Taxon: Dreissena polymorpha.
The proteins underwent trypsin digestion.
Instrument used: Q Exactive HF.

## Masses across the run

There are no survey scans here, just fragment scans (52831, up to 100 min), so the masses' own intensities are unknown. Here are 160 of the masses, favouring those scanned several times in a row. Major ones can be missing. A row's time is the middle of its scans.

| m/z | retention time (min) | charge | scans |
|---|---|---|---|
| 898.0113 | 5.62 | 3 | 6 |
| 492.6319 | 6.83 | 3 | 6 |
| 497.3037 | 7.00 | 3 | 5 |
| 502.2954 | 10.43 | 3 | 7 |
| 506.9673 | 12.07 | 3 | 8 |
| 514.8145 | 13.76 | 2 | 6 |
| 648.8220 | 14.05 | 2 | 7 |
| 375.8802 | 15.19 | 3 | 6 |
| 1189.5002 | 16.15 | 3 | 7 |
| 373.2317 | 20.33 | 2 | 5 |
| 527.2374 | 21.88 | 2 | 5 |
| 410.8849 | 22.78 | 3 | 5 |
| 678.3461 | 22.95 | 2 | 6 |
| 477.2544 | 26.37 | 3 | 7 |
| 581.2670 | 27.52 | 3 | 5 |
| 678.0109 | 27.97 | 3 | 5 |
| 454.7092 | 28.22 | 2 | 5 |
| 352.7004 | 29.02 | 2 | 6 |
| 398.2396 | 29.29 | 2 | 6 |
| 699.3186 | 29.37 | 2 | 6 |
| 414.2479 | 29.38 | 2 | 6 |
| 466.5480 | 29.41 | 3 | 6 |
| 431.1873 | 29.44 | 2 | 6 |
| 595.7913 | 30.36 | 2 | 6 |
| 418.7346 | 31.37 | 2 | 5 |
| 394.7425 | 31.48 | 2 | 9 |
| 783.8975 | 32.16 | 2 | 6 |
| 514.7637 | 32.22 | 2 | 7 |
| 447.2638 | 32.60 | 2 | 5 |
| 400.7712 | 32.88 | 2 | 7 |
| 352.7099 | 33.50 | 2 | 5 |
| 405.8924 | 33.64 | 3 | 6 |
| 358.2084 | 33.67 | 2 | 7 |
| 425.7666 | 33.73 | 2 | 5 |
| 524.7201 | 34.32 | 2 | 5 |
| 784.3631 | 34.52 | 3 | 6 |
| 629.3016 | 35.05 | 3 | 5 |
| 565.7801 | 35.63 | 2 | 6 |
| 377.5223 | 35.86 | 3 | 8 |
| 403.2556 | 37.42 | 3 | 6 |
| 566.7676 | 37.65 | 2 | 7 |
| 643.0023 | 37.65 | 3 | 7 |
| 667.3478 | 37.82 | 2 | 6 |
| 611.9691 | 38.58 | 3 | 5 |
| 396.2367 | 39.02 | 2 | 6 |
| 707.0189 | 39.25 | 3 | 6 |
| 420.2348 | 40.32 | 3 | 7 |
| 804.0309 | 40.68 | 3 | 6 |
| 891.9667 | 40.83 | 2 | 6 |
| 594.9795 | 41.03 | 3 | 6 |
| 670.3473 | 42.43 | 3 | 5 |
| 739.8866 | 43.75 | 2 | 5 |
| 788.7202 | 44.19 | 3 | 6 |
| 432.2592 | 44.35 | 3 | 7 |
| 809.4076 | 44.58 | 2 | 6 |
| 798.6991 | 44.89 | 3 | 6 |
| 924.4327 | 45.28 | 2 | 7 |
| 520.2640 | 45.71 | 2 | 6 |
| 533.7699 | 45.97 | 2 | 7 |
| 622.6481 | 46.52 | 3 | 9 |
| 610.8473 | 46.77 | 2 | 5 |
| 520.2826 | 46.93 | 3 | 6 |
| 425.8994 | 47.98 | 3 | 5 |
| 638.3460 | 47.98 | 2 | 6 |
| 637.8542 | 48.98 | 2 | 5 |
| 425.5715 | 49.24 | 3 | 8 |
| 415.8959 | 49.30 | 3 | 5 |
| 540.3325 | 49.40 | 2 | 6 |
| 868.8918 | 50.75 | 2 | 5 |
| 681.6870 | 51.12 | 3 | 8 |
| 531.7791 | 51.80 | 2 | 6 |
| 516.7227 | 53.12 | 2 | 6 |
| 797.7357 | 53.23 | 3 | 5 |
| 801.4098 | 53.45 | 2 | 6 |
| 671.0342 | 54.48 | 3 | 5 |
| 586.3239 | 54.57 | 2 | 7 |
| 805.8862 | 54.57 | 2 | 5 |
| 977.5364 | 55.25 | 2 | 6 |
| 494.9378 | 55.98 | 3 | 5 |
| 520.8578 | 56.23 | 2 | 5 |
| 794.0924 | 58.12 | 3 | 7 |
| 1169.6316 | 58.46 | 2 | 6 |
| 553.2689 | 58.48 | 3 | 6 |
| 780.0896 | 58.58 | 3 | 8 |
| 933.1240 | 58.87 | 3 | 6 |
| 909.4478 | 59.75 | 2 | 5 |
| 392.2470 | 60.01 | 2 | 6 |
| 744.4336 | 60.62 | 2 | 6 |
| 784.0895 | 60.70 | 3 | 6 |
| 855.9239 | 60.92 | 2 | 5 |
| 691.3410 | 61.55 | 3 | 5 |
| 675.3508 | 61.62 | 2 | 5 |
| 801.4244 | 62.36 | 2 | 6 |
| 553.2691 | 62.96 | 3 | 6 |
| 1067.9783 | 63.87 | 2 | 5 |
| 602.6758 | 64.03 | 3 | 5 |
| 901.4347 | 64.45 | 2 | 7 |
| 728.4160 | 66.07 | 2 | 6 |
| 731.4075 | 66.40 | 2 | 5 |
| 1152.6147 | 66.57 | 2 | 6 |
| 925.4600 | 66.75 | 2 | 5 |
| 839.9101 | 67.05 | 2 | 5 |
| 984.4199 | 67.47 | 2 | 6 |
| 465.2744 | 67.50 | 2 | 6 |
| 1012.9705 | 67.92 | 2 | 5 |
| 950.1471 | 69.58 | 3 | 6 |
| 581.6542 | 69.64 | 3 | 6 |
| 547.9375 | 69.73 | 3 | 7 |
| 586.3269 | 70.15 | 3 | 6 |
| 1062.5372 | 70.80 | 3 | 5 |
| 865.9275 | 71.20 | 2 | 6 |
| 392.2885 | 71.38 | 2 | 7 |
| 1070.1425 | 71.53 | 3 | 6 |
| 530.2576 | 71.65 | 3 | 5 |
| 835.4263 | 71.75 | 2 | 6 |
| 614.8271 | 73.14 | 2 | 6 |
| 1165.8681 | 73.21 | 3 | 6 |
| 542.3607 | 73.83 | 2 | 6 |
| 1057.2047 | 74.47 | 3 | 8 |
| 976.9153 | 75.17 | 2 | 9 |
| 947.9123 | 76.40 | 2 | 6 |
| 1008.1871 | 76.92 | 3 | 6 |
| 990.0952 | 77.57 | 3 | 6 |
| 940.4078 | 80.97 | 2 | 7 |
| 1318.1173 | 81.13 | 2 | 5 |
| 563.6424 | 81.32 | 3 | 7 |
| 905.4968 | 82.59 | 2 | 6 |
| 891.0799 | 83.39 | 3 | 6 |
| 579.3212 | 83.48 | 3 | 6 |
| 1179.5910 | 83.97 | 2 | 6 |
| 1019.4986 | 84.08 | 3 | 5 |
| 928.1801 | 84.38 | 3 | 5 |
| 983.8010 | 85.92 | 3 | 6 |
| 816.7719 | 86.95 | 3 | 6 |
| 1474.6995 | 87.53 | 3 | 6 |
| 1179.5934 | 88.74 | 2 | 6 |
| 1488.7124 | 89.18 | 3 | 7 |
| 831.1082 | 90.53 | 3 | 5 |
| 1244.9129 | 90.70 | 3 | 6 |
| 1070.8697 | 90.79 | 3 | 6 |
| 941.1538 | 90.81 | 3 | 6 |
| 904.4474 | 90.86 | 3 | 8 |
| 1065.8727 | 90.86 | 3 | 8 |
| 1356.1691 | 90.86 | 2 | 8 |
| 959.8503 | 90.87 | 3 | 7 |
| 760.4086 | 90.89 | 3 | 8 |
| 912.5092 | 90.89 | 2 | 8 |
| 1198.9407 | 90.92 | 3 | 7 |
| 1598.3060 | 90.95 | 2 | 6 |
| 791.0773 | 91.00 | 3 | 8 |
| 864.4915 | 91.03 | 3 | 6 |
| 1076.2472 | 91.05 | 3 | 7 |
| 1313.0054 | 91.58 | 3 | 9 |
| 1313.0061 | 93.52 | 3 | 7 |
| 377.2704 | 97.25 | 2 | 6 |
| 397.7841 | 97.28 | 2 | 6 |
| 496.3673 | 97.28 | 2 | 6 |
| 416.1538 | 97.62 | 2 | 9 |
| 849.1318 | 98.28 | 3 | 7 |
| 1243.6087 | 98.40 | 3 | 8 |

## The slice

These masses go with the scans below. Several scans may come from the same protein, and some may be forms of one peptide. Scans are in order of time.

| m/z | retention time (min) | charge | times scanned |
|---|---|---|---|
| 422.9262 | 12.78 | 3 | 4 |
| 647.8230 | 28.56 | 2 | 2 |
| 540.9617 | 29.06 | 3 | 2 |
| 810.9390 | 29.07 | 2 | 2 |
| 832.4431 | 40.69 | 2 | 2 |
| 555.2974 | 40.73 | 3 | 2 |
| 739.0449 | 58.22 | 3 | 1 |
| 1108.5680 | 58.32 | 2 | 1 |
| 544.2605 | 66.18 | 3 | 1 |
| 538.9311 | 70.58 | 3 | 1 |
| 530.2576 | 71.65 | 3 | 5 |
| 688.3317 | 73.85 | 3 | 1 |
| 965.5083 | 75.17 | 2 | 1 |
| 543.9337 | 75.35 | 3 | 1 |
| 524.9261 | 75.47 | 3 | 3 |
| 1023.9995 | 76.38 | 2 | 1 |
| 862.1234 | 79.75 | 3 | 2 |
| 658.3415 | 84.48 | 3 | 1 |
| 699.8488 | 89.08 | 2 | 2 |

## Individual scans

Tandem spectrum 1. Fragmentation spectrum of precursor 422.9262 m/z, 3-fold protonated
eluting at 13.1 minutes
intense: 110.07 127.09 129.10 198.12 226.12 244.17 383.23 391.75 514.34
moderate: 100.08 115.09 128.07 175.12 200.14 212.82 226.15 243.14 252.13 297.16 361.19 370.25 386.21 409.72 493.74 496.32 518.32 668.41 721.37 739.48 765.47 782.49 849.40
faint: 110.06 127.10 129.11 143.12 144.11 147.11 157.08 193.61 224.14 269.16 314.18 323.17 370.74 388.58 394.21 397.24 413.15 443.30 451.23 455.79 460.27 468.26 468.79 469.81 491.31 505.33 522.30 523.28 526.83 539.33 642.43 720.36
Interpretation: no peptide assigned

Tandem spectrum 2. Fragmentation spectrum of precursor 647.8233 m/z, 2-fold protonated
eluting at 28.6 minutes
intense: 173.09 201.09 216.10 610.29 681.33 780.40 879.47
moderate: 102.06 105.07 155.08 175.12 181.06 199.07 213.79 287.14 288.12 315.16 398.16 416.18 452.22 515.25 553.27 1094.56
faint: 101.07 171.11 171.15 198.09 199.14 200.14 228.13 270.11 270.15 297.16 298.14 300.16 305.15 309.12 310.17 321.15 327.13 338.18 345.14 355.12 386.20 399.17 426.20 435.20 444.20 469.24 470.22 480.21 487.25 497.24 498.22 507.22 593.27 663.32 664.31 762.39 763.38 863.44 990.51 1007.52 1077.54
Interpretation: AESQVVAGTNYR, 0.99
Protein: Cystatin (DPMN_056876, A0A9D4CTD3)
Matched peaks:
ion	m/z
y7	780.40
y6	681.33
y8	879.47
y5	610.29
b2	201.09
internal-SQ	216.10
a2	173.09
internal-SQV	315.16
y10	1094.56
b4-H2O	398.16
y1	175.12
b5	515.25
b4	416.18
y4	553.27
y3	452.22
b3	288.12
Imm-E	102.06
y9	1007.52
internal-ESQ-H2O	327.13
internal-SQ-H2O	198.09
internal-VA	171.11
Imm-Q	101.07
a5	487.25
y6-NH3	664.31
y7-NH3	763.38
b5-H2O	497.24
y5-NH3	593.27
y9-NH3	990.51
y2-NH3	321.15
internal-QV-CO	200.14
internal-SQV-H2O	297.16
internal-VV-CO	171.15
b5-NH3	498.22
b3-H2O	270.11
y2	338.18
internal-VV	199.14
internal-QV	228.13
internal-ESQ	345.14
y7-H2O	762.39
y6-H2O	663.32
y3-NH3	435.20

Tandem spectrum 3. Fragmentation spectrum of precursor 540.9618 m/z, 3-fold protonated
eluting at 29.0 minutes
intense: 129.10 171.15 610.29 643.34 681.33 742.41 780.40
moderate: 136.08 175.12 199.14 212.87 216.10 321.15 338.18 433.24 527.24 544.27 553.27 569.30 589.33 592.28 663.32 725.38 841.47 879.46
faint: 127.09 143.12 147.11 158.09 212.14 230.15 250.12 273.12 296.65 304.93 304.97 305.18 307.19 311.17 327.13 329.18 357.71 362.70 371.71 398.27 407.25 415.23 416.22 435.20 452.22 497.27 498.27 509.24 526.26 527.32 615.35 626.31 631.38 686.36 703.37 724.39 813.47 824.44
Against scan 2, this peptide measures about 326.23 Da heavier. Recurring here: that scan's y1, y2, y3, y4, y5, y6, y7 and y8. Moved by the same mass: that scan's b2 to 527.32 (b5 here), b4 to 742.41 (b7 here), b5 to 841.47 (b8 here).
Interpretation: VVKAESQVVAGTNYR, 0.99
Protein: Cystatin (DPMN_056876, A0A9D4CTD3)
Matched peaks:
ion	m/z
y6	681.33
y5	610.29
y7	780.40
b7	742.41
a2	171.15
b8	841.47
y1	175.12
b2	199.14
y6-H2O	663.32
internal-SQ	216.10
y8	879.46
Imm-Y	136.08
y2	338.18
b7-NH3	725.38
y4	553.27
y2-NH3	321.15
y5-H2O	592.28
b7-H2O++	362.70
b5	527.32
b7-H2O	724.39
y3	452.22
internal-KAE-H2O	311.17
internal-KAE	329.18
internal-GTN	273.12
y3-NH3	435.20
b7++	371.71
b8-NH3	824.44
y1-NH3	158.09
b4	398.27
y5-H2O++	296.65

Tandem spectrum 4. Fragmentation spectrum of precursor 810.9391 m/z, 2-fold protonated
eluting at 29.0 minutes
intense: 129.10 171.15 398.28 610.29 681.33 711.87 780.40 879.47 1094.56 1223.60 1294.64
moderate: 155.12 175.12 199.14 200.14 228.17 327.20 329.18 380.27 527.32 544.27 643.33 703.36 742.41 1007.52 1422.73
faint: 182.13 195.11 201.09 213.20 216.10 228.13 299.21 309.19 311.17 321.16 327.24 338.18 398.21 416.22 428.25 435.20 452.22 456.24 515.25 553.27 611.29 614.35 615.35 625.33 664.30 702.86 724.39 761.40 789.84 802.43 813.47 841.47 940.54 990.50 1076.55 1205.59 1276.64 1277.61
The same neutral mass as scan 3, in a different charge state and at about the same time. Recurring here: that scan's y1, y2, y3, y4, y5, y6, y7 and y8.
Interpretation: VVKAESQVVAGTNYR, 0.99
Protein: Cystatin (DPMN_056876, A0A9D4CTD3)
Matched peaks:
ion	m/z
y12	1294.64
y10	1094.56
y7	780.40
y11	1223.60
y13++	711.87
y6	681.33
y8	879.47
a2	171.15
y5	610.29
b4	398.28
y9	1007.52
y13	1422.73
y1	175.12
b4-H2O	380.27
internal-VK	228.17
b2	199.14
b7	742.41
internal-QVV	327.20
b5	527.32
y13-NH3++	703.36
internal-KAE	329.18
internal-KA	200.14
y11-H2O	1205.59
y9-NH3	990.50
b8	841.47
y6-NH3	664.30
y14++	761.40
y12-NH3	1277.61
internal-KAE-H2O	311.17
internal-QV	228.13
y12-H2O	1276.64
y13-H2O++	702.86
b3	327.24
y2	338.18
y4	553.27
y10-H2O	1076.55
b9	940.54
y2-NH3	321.16
internal-AE	201.09
internal-SQ	216.10
y3	452.22
internal-KAES	416.22
precursor-NH3++	802.43
internal-VKA	299.21
internal-VKAE	428.25
y3-NH3	435.20
b6	614.35

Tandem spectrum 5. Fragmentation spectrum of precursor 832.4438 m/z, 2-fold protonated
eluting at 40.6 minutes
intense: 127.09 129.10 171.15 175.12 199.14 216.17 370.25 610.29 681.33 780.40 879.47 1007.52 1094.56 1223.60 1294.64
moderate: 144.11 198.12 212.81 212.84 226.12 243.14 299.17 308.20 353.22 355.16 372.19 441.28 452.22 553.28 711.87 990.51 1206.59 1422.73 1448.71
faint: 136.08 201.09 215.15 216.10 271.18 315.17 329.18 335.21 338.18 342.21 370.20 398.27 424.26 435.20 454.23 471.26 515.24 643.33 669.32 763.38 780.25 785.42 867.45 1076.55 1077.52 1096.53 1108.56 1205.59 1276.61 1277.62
Compared with scan 4, this peptide measures about 43.01 Da heavier. Recurring here: scan 4's y5, y6, y7, y8, y9, y10, y11 and y12. Moved by the same mass: that scan's b3 to 370.25, b4 to 441.28.
Interpretation: VVK(carb)AESQVVAGTNYR, 0.85; else (carb)-VVKAESQVVAGTNYR, 0.05
Protein: Cystatin (DPMN_056876, A0A9D4CTD3)
Matched peaks (best match):
ion	m/z
y7	780.40
y12	1294.64
y6	681.33
y10	1094.56
y11	1223.60
y5	610.29
y8	879.47
a2	171.15
y9	1007.52
b2	199.14
b3	370.25
y1	175.12
b3-NH3	353.22
internal-K(carb)A	243.14
y4	553.28
y3	452.22
internal-K(carb)AE	372.19
y9-NH3	990.51
y13-NH3	1448.71
b4	441.28
y2	338.18
internal-VK(carb)	271.18
b4-NH3	424.26
y12-NH3	1277.62
Imm-Y	136.08
internal-AE	201.09
y10-NH3	1077.52
y11-H2O	1205.59
internal-VK(carb)AE	471.26
internal-K(carb)A-CO	215.15
internal-SQ	216.10
b8-NH3	867.45
y3-NH3	435.20
internal-SQV	315.17
y10-H2O	1076.55
y7-NH3	763.38
internal-VK(carb)A	342.21
internal-VAGT	329.18

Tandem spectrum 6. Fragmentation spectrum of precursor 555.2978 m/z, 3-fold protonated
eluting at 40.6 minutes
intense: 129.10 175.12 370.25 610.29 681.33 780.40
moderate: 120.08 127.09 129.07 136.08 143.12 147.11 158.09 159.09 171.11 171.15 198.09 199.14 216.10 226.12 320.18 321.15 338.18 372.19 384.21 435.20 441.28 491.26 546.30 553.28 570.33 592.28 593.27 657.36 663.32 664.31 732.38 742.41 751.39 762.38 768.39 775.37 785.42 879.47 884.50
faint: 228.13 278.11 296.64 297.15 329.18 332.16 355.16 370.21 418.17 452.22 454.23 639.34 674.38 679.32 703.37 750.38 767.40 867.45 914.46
The same neutral mass as scan 5, in a different charge state and at about the same time. The peaks in common include that scan's b4, y1, y2, y3, y5, y6, y7 and y8.
Interpretation: VVK(carb)AESQVVAGTNYR, 0.65; else (carb)-VVKAESQVVAGTNYR, 0.20
Protein: Cystatin (DPMN_056876, A0A9D4CTD3)
Matched peaks (best match):
ion	m/z
y6	681.33
y5	610.29
y7	780.40
y1	175.12
b3	370.25
a2	171.15
b7	785.42
Imm-Y	136.08
b5	570.33
y8	879.47
y6-H2O	663.32
internal-SQ	216.10
internal-SQ-H2O	198.09
internal-VA-CO	143.12
internal-K(carb)AE	372.19
b4	441.28
b2	199.14
b7-NH3	768.39
y2-NH3	321.15
internal-VA	171.11
y3-NH3	435.20
y1-NH3	158.09
b7-H2O++	384.21
y2	338.18
y5-H2O	592.28
y6-NH3	664.31
y5-NH3	593.27
internal-AG	129.07
y7-H2O	762.38
b6	657.36
b6-H2O++	320.18
b8-NH3	867.45
y5-H2O++	296.64
b6++	329.18
b6-H2O	639.34
b7-H2O	767.40
y6-H2O++	332.16
internal-NY	278.11
internal-QV	228.13
y3	452.22

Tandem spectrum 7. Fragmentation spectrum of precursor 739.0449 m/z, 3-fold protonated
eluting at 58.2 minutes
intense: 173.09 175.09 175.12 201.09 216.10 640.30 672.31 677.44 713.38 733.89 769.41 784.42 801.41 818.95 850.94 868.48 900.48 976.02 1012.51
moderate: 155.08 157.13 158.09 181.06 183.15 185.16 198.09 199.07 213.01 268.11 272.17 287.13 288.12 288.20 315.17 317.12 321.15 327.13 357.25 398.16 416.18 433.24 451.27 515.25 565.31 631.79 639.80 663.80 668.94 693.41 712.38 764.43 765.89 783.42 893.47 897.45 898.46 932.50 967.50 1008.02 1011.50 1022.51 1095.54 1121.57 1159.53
Relative to scan 2, this peptide measures about 920.48 Da heavier. The peaks in common include scan 2's b2, b3, b4, b5 and y1.
Interpretation: AESQVVAGTNYRM(ox)DILLYR, 0.99
Protein: Cystatin (DPMN_056876, A0A9D4CTD3)
Matched peaks:
ion	m/z
y14-CH4SO++	818.95
y13-CH4SO++	769.41
b2	201.09
y1	175.12
a2	173.09
y15-CH4SO++	868.48
y14++	850.94
y13++	801.41
y12-CH4SO++	733.89
y17-CH4SO++	976.02
y15++	900.48
y5	677.44
y12++	765.89
internal-SQV	315.17
y3	451.27
y17++	1008.02
b5	515.25
b3	288.12
y2-NH3	321.15
b4	416.18
y1-NH3	158.09
Probably mixed in: TAANVEEAFINTAK (2+, m/z 739.88): y4 433.24, y7 764.43, y8 893.47, y9 1022.51

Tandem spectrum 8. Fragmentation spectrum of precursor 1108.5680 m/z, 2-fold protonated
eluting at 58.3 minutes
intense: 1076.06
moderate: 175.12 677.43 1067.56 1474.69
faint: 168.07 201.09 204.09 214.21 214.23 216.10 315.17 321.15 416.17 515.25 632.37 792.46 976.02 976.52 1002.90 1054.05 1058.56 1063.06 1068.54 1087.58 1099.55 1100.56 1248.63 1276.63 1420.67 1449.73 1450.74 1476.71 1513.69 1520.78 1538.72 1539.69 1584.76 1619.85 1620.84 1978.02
Interpretation: AESQVVAGTNYRM(ox)DILLYR as its M+1 isotope, 0.90
Protein: Cystatin (DPMN_056876, A0A9D4CTD3)
Matched peaks:
ion	m/z
precursor-CH4SO++	1076.06
y5	677.43
y1	175.12
b14-CH4SO	1474.69
b5	515.25
b2	201.09
precursor-NH3++	1099.55
y2-NH3	321.15
a12	1248.63
b12	1276.63
internal-SQV	315.17
b4	416.17
y13-NH3	1584.76
y6	792.46

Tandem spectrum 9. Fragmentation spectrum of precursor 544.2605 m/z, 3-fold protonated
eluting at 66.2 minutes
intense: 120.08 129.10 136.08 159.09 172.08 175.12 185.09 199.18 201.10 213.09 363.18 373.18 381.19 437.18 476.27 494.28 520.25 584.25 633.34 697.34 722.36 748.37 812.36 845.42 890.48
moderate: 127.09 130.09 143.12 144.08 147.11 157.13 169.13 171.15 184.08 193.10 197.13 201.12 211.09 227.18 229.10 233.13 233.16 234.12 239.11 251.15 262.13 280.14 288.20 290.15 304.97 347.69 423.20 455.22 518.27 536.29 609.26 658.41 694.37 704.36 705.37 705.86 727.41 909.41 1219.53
Interpretation: unassigned

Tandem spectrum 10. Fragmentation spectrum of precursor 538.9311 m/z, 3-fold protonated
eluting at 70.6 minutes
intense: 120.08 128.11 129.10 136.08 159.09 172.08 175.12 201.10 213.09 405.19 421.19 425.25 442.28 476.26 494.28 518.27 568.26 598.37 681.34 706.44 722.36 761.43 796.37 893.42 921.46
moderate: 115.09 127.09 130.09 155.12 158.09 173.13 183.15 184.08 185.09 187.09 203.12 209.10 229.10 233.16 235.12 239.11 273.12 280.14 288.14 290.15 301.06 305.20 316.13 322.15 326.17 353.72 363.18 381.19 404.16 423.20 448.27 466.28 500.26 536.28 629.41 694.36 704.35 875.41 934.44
Interpretation: (ac)-AAHTLWPDLFMDR, 0.85; else anything else, 0.15
Protein: Cystatin (DPMN_056876, A0A9D4CTD3)
Matched peaks:
ion	m/z
y4	568.26
y1	175.12
internal-PD	213.09
y5	681.34
Imm-F	120.08
y3	421.19
y6	796.37
Imm-W	159.09
y7	893.42
b6	722.36
b4-H2O	405.19
b5-H2O	518.27
y2-NH3	273.12
b4	423.20
b5	536.28
b2	185.09
internal-HT	239.11
y1-NH3	158.09
b6-H2O	704.35
y2	290.15
b8	934.44
internal-PDL	326.17
y3-NH3	404.16
a6	694.36
b3	322.15
y7-H2O	875.41
internal-AH	209.10

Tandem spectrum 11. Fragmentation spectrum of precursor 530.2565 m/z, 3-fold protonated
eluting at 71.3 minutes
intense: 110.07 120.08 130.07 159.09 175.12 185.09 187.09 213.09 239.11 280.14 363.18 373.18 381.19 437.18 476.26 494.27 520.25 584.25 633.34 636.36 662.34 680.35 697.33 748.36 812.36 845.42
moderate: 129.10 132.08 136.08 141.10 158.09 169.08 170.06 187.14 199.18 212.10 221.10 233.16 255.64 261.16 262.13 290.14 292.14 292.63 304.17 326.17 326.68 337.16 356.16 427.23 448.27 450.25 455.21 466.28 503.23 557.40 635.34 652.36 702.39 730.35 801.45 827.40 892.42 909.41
Interpretation: AAHTLWPDLFM(ox)DR, 0.99
Protein: Cystatin (DPMN_056876, A0A9D4CTD3)
Matched peaks:
ion	m/z
Imm-W	159.09
internal-PD	213.09
y4-CH4SO	520.25
y5-CH4SO	633.34
y1	175.12
y6-CH4SO	748.36
b5-H2O	476.26
y4	584.25
Imm-F	120.08
b5	494.27
b4-H2O	363.18
y7-CH4SO	845.42
b4	381.19
y5	697.33
Imm-H	110.07
y6	812.36
b6	680.35
y3-CH4SO	373.18
y3	437.18
b3	280.14
internal-HT	239.11
internal-PD-CO	185.09
b6-H2O	662.34
a5	466.28
y2	290.14
y7	909.41
internal-LF-CO	233.16
a6	652.36
internal-HT-H2O	221.10
b3-H2O	262.13
y7++	455.21
internal-LF	261.16
internal-PDL	326.17
y4++	292.63
b8	892.42
y1-NH3	158.09

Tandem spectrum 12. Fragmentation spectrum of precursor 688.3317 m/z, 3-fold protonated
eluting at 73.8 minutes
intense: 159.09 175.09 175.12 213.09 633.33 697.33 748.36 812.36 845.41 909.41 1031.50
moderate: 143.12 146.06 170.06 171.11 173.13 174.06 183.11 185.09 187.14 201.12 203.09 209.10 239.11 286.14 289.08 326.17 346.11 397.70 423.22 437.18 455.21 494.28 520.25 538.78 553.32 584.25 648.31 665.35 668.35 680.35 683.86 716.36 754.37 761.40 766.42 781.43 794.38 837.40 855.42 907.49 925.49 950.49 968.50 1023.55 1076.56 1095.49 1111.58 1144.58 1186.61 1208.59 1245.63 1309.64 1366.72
Against scan 11, the neutral mass is about 474.23 Da heavier. Recurring here: scan 11's y1, y3, y4, y5, y6, y7 and y7++. Moved by the same mass: scan 11's b3 to 754.37 (b7 here), b4 to 855.42 (b8 here), b5 to 968.50 (b9 here).
Interpretation: MATK(carb)AAHTLWPDLFM(ox)DR, 0.85; else anything else, 0.15
Protein: Cystatin (DPMN_056876, A0A9D4CTD3)
Matched peaks:
ion	m/z
y7-CH4SO	845.41
Imm-W	159.09
y7	909.41
y5-CH4SO	633.33
y1	175.12
a2	175.09
y5	697.33
y6	812.36
y8-CH4SO	1031.50
internal-PD	213.09
y6-CH4SO	748.36
y7++	455.21
b2	203.09
y4	584.25
y4-CH4SO	520.25
y8	1095.49
y10-CH4SO	1245.63
b9-H2O	950.49
b9	968.50
y9-CH4SO	1144.58
internal-PD-CO	185.09
b8	855.42
internal-PDL	326.17
b8-H2O	837.40
y9	1208.59
internal-HT	239.11
internal-AH	209.10
y3	437.18
b7	754.37
y10	1309.64

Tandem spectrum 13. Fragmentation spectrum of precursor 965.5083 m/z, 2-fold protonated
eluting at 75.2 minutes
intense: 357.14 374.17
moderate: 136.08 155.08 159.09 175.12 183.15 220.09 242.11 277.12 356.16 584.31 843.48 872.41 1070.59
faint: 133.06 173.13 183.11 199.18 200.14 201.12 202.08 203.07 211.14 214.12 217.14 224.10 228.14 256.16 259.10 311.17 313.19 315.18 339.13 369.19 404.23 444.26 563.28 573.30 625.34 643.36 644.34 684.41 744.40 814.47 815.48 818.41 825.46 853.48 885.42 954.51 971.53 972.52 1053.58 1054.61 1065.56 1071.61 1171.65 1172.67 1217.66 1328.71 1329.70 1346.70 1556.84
Interpretation: VTWKQTVQVFEPLPGSN, 0.99
Protein: Cystatin (DPMN_056876, A0A9D4CTD3)
Matched peaks:
ion	m/z
y4	374.17
y4-NH3	357.14
internal-PGS	242.11
y6	584.31
y2	220.09
y4-H2O	356.16
y3	277.12
internal-PG	155.08
Imm-W	159.09
internal-PL-CO	183.15
b7	843.48
b9	1070.59
internal-PL	211.14
y2-H2O	202.08
b5	643.36
b13	1556.84
b8	971.53
b11	1346.70
y1	133.06
internal-VQ	228.14
b3-H2O	369.19
b2	201.12
y3-H2O	259.10
b7-H2O	825.46
b11-NH3	1329.70
b6	744.40
a2	173.13
b9-NH3	1053.58
b11-H2O	1328.71
b10	1217.66
b8-NH3	954.51
internal-WK	315.18
y2-NH3	203.07
internal-VQ-CO	200.14
internal-PGS-H2O	224.10
a7	815.48
b2-H2O	183.11
b5-H2O	625.34

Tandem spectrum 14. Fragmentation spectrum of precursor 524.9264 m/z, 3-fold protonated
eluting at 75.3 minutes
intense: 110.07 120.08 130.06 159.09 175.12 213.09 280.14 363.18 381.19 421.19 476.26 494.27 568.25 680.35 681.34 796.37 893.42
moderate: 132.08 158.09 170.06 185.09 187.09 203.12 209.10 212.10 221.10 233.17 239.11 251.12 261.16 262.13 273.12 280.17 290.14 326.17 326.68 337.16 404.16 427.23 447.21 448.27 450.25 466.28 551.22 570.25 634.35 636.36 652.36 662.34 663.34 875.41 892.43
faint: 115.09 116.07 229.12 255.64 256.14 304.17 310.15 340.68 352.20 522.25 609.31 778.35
Compared with scan 11, this peptide measures about 15.99 Da lighter. The peaks in common include scan 11's b3, b4, b5, b6, b8, y1 and y2. Moved by the same mass: that scan's y3 to 421.19, y4 to 568.25, y5 to 681.34, y6 to 796.37, y7 to 893.42.
Interpretation: AAHTLWPDLFMDR, 0.99
Protein: Cystatin (DPMN_056876, A0A9D4CTD3)
Matched peaks:
ion	m/z
y4	568.25
y1	175.12
y5	681.34
internal-PD	213.09
y3	421.19
Imm-W	159.09
y6	796.37
b5-H2O	476.26
Imm-F	120.08
b5	494.27
b6	680.35
b4	381.19
b4-H2O	363.18
y7	893.42
Imm-H	110.07
b3	280.14
y2-NH3	273.12
y2	290.14
internal-PD-CO	185.09
b6-H2O	662.34
internal-HT	239.11
a6	652.36
a5	466.28
y3-NH3	404.16
internal-HT-H2O	221.10
internal-PDL	326.17
internal-LF-CO	233.17
y1-NH3	158.09
y7++	447.21
y7-H2O	875.41
b8	892.43
y4-NH3	551.22
internal-LF	261.16
b3-H2O	262.13
internal-AH	209.10
a2	115.09
b6++	340.68
y6-H2O	778.35
internal-DL	229.12
internal-HTL	352.20
internal-AHT	310.15

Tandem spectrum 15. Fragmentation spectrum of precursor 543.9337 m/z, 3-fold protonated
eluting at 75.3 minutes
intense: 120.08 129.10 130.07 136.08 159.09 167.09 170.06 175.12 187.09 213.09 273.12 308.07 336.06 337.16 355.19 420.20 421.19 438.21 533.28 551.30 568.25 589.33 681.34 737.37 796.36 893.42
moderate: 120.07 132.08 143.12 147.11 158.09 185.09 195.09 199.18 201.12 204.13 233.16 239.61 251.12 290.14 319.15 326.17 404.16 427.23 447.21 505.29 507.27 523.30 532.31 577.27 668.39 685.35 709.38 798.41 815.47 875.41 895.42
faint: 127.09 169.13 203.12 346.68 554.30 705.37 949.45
Compared with scan 14, the neutral mass is about 57.02 Da heavier. The peaks in common include scan 14's y1, y2, y3, y4, y5, y6, y7 and y7++. Shifted by that mass: that scan's b3 to 337.16, b4 to 438.21, b5 to 551.30, b6 to 737.37, b8 to 949.45.
Interpretation: AAH(cam)TLWPDLFMDR, 0.60; else (cam)-AAHTLWPDLFMDR, 0.15; else anything else, 0.25
Protein: Cystatin (DPMN_056876, A0A9D4CTD3), if the peptide is right
Matched peaks (best match):
ion	m/z
y4	568.25
Imm-W	159.09
y1	175.12
y5	681.34
Imm-F	120.08
y3	421.19
internal-PD	213.09
y7	893.42
y6	796.36
b5-H2O	533.28
b5	551.30
b4	438.21
b6	737.37
b4-H2O	420.20
b3	337.16
y2-NH3	273.12
internal-PD-CO	185.09
a6	709.38
internal-PDL	326.17
y2	290.14
y3-NH3	404.16
y7++	447.21
b3-H2O	319.15
y1-NH3	158.09
y7-H2O	875.41
b8	949.45

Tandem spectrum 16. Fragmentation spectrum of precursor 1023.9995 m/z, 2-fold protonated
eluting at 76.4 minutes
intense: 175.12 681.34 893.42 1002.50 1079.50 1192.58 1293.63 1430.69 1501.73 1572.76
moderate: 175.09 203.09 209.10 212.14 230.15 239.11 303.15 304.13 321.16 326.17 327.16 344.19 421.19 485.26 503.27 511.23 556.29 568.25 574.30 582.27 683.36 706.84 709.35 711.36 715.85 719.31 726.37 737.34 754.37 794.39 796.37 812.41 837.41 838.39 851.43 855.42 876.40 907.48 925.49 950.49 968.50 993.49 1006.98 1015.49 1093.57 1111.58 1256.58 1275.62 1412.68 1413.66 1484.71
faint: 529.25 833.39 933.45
Against scan 12, the neutral mass is about 15.99 Da lighter. Shared peaks include that scan's b2, b7, b8, b9 and y1. Shifted by that mass: that scan's y3 to 421.19, y4 to 568.25, y5 to 681.34, y6 to 796.37, y7 to 893.42.
Interpretation: MATK(carb)AAHTLWPDLFMDR, 0.90
Protein: Cystatin (DPMN_056876, A0A9D4CTD3)
Matched peaks:
ion	m/z
y7	893.42
y5	681.34
y10	1293.63
y11	1430.69
y8	1079.50
y9	1192.58
y1	175.12
y12	1501.73
y13	1572.76
b2	203.09
y4	568.25
y11-NH3	1413.66
y11-H2O	1412.68
b7	754.37
precursor-NH3++	1015.49
b8	855.42
y3	421.19
internal-AH	209.10
y6	796.37
internal-HT	239.11
a2	175.09
y11-H2O++	706.84
b8-NH3	838.39
y10-H2O	1275.62
b3	304.13
b9-H2O	950.49
a7	726.37
b7-NH3	737.34
y7-NH3	876.40
b9	968.50
y12-NH3	1484.71
internal-PDLFMD	719.31
y11++	715.85
b8-H2O	837.41
internal-ATK(carb)	344.19
b5-NH3	529.25

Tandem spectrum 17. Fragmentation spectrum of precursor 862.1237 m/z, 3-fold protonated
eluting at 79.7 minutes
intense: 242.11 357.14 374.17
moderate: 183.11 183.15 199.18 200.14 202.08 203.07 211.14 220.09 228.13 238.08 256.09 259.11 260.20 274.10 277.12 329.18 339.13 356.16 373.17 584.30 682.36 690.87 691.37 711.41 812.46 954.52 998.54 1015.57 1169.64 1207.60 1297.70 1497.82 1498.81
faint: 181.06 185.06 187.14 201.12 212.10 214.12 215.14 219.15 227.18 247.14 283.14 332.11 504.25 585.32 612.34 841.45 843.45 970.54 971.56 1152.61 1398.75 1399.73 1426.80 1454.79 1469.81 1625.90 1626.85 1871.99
Compared with scan 13, this peptide measures about 654.35 Da heavier. Recurring here: scan 13's y2, y3, y4 and y6. Shifted by that mass: that scan's b5 to 1297.70 (b10 here), b6 to 1398.75 (b11 here), b7 to 1497.82 (b12 here).
Interpretation: IINDRVTWK(carb)QTVQVFEPLPGSN, 0.90
Protein: Cystatin (DPMN_056876, A0A9D4CTD3)
Matched peaks:
ion	m/z
y4	374.17
y4-NH3	357.14
internal-PGS	242.11
y2	220.09
y3	277.12
y4-H2O	356.16
internal-PL-CO	183.15
b9	1169.64
b8	998.54
internal-IN	228.13
b7	812.46
b11-NH3++	691.37
internal-IN-CO	200.14
a2	199.18
b12	1497.82
internal-PL	211.14
b10	1297.70
y3-H2O	259.11
b11-H2O++	690.87
y6	584.30
y2-H2O	202.08
b6	711.41
y2-NH3	203.07
internal-VT-H2O	183.11
internal-QTV	329.18
b9-NH3	1152.61
b5	612.34
a12	1469.81
internal-VT	201.12
b11	1398.75
internal-QVFE	504.25
b2	227.18
internal-VF-CO	219.15
b9++	585.32
internal-VF	247.14

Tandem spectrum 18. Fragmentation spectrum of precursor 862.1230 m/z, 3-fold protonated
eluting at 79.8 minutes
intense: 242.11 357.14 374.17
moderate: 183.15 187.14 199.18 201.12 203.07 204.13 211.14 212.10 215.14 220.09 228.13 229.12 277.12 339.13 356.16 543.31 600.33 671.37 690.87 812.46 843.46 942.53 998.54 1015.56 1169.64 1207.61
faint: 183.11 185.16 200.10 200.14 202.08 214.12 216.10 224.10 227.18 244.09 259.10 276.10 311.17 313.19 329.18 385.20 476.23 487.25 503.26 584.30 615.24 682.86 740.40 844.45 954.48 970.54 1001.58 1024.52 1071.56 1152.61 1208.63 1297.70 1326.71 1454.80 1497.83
Same precursor as scan 17 and at about the same time. Recurring here: scan 17's b8, b9, b10, b12, y2, y3, y4 and y6.
Interpretation: IINDRVTWK(carb)QTVQVFEPLPGSN, 0.90
Protein: Cystatin (DPMN_056876, A0A9D4CTD3)
Matched peaks:
ion	m/z
y4	374.17
y4-NH3	357.14
internal-PGS	242.11
y3	277.12
y2	220.09
y4-H2O	356.16
b8	998.54
internal-VT	201.12
internal-PL-CO	183.15
internal-IN	228.13
b9	1169.64
a2	199.18
b7	812.46
b11-H2O++	690.87
internal-PL	211.14
y2-NH3	203.07
internal-IN-CO	200.14
b12	1497.83
b9-NH3	1152.61
y6	584.30
internal-VT-H2O	183.11
y2-H2O	202.08
internal-QTV-H2O	311.17
internal-QTV	329.18
y3-H2O	259.10
b10	1297.70
b2	227.18
y5	487.25
internal-PGS-H2O	224.10

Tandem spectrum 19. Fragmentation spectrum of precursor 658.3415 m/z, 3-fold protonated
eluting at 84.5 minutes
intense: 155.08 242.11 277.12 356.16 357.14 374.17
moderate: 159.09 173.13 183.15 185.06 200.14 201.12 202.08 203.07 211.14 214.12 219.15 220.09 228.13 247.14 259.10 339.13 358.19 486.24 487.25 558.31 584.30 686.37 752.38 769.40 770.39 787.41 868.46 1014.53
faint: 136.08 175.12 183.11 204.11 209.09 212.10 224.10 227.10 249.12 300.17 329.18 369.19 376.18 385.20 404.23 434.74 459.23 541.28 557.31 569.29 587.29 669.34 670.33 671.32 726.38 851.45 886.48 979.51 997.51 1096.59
Compared with scan 13, the neutral mass is about 43.00 Da heavier. Shared peaks include scan 13's b2, y2, y3, y4 and y6. Shifted by that mass: that scan's b5 to 686.37, b6 to 787.41, b7 to 886.48, b8 to 1014.53.
Interpretation: VTWK(carb)QTVQVFEPLPGSN, 0.90
Protein: Cystatin (DPMN_056876, A0A9D4CTD3)
Matched peaks:
ion	m/z
y4	374.17
y4-NH3	357.14
internal-PGS	242.11
y4-H2O	356.16
internal-PG	155.08
y3	277.12
y2	220.09
internal-PL-CO	183.15
y2-NH3	203.07
a2	173.13
b6-H2O	769.40
Imm-W	159.09
b2	201.12
y2-H2O	202.08
b6-NH3	770.39
internal-PL	211.14
b5	686.37
internal-VQ	228.13
b7-H2O	868.46
internal-VF-CO	219.15
y6	584.30
y3-H2O	259.10
internal-VF	247.14
internal-WK(carb)	358.19
y5	487.25
b4	558.31
b6	787.41
internal-VQ-CO	200.14
b8	1014.53
b7-H2O++	434.74
internal-PGS-H2O	224.10
b2-H2O	183.11
b5-NH3	669.34
b7	886.48
b3-H2O	369.19
b8-NH3	997.51
internal-EP-H2O	209.09
internal-QTV	329.18
b4-NH3	541.28
b9++	557.31
b6-H2O++	385.20
internal-K(carb)Q	300.17
b9-NH3	1096.59
internal-TWK(carb)	459.23
internal-EP	227.10

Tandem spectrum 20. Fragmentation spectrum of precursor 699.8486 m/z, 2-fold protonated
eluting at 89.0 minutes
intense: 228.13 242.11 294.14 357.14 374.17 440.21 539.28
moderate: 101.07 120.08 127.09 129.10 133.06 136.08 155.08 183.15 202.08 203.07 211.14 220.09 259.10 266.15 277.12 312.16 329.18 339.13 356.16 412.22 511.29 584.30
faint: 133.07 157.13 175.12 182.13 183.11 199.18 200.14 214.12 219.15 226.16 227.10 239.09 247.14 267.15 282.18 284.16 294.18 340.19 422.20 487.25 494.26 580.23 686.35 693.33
Relative to scan 13, the neutral mass is about 531.32 Da lighter. The peaks in common include that scan's y1, y2, y3, y4 and y6. Shifted by that mass: scan 13's b7 to 312.16 (b3 here), b8 to 440.21 (b4 here), b9 to 539.28 (b5 here), b10 to 686.35 (b6 here).
Interpretation: (pyro)-QTVQVFEPLPGSN, 0.99
Protein: Cystatin (DPMN_056876, A0A9D4CTD3)
Matched peaks:
ion	m/z
y4	374.17
b4	440.21
b5	539.28
internal-VQ	228.13
b3-H2O	294.14
internal-PGS	242.11
y4-NH3	357.14
y1	133.06
y4-H2O	356.16
b3	312.16
internal-PG	155.08
y2	220.09
y3	277.12
internal-TVQ	329.18
Imm-Q	101.07
a5	511.29
Imm-F	120.08
internal-PL-CO	183.15
y2-H2O	202.08
y3-H2O	259.10
y6	584.30
a4	412.22
internal-PG-CO	127.09
y2-NH3	203.07
internal-PL	211.14
a3	284.16
internal-VQ-CO	200.14
b6	686.35
y5	487.25
b4-H2O	422.20
internal-VF-CO	219.15
internal-EP	227.10
internal-VF	247.14
internal-EPL	340.19

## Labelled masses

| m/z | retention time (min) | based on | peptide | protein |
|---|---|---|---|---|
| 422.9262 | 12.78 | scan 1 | unassigned | - |
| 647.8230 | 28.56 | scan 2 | AESQVVAGTNYR | Cystatin (A0A9D4CTD3) |
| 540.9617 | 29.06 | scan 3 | VVKAESQVVAGTNYR | Cystatin (A0A9D4CTD3) |
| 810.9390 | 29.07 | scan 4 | VVKAESQVVAGTNYR | Cystatin (A0A9D4CTD3) |
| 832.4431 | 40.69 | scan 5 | VVK(carb)AESQVVAGTNYR (site uncertain) | Cystatin (A0A9D4CTD3) |
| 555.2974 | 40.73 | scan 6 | VVK(carb)AESQVVAGTNYR (site uncertain) | Cystatin (A0A9D4CTD3) |
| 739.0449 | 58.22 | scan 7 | AESQVVAGTNYRM(ox)DILLYR | Cystatin (A0A9D4CTD3) |
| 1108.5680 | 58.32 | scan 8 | AESQVVAGTNYRM(ox)DILLYR as its M+1 isotope | Cystatin (A0A9D4CTD3) |
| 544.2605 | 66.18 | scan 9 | unassigned | - |
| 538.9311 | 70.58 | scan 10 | (ac)-AAHTLWPDLFMDR | Cystatin (A0A9D4CTD3) |
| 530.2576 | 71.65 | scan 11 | AAHTLWPDLFM(ox)DR | Cystatin (A0A9D4CTD3) |
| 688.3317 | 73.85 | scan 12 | MATK(carb)AAHTLWPDLFM(ox)DR | Cystatin (A0A9D4CTD3) |
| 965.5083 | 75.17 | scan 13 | VTWKQTVQVFEPLPGSN | Cystatin (A0A9D4CTD3) |
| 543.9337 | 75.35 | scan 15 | AAH(cam)TLWPDLFMDR (uncertain) | Cystatin (A0A9D4CTD3), if the peptide is right |
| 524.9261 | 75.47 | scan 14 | AAHTLWPDLFMDR | Cystatin (A0A9D4CTD3) |
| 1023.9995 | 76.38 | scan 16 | MATK(carb)AAHTLWPDLFMDR | Cystatin (A0A9D4CTD3) |
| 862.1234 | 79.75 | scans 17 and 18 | IINDRVTWK(carb)QTVQVFEPLPGSN | Cystatin (A0A9D4CTD3) |
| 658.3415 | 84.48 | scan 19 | VTWK(carb)QTVQVFEPLPGSN | Cystatin (A0A9D4CTD3) |
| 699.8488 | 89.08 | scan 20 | (pyro)-QTVQVFEPLPGSN | Cystatin (A0A9D4CTD3) |

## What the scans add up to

- Scans 2, 3, 4, 5, 6, 7, 8, 10, 11, 12, 13, 14, 16, 17, 18, 19 and 20: 8 peptides of Cystatin (DPMN_056876, A0A9D4CTD3). These scans cover residues 1-61 of its 61 residues. Scan 15 may belong here too.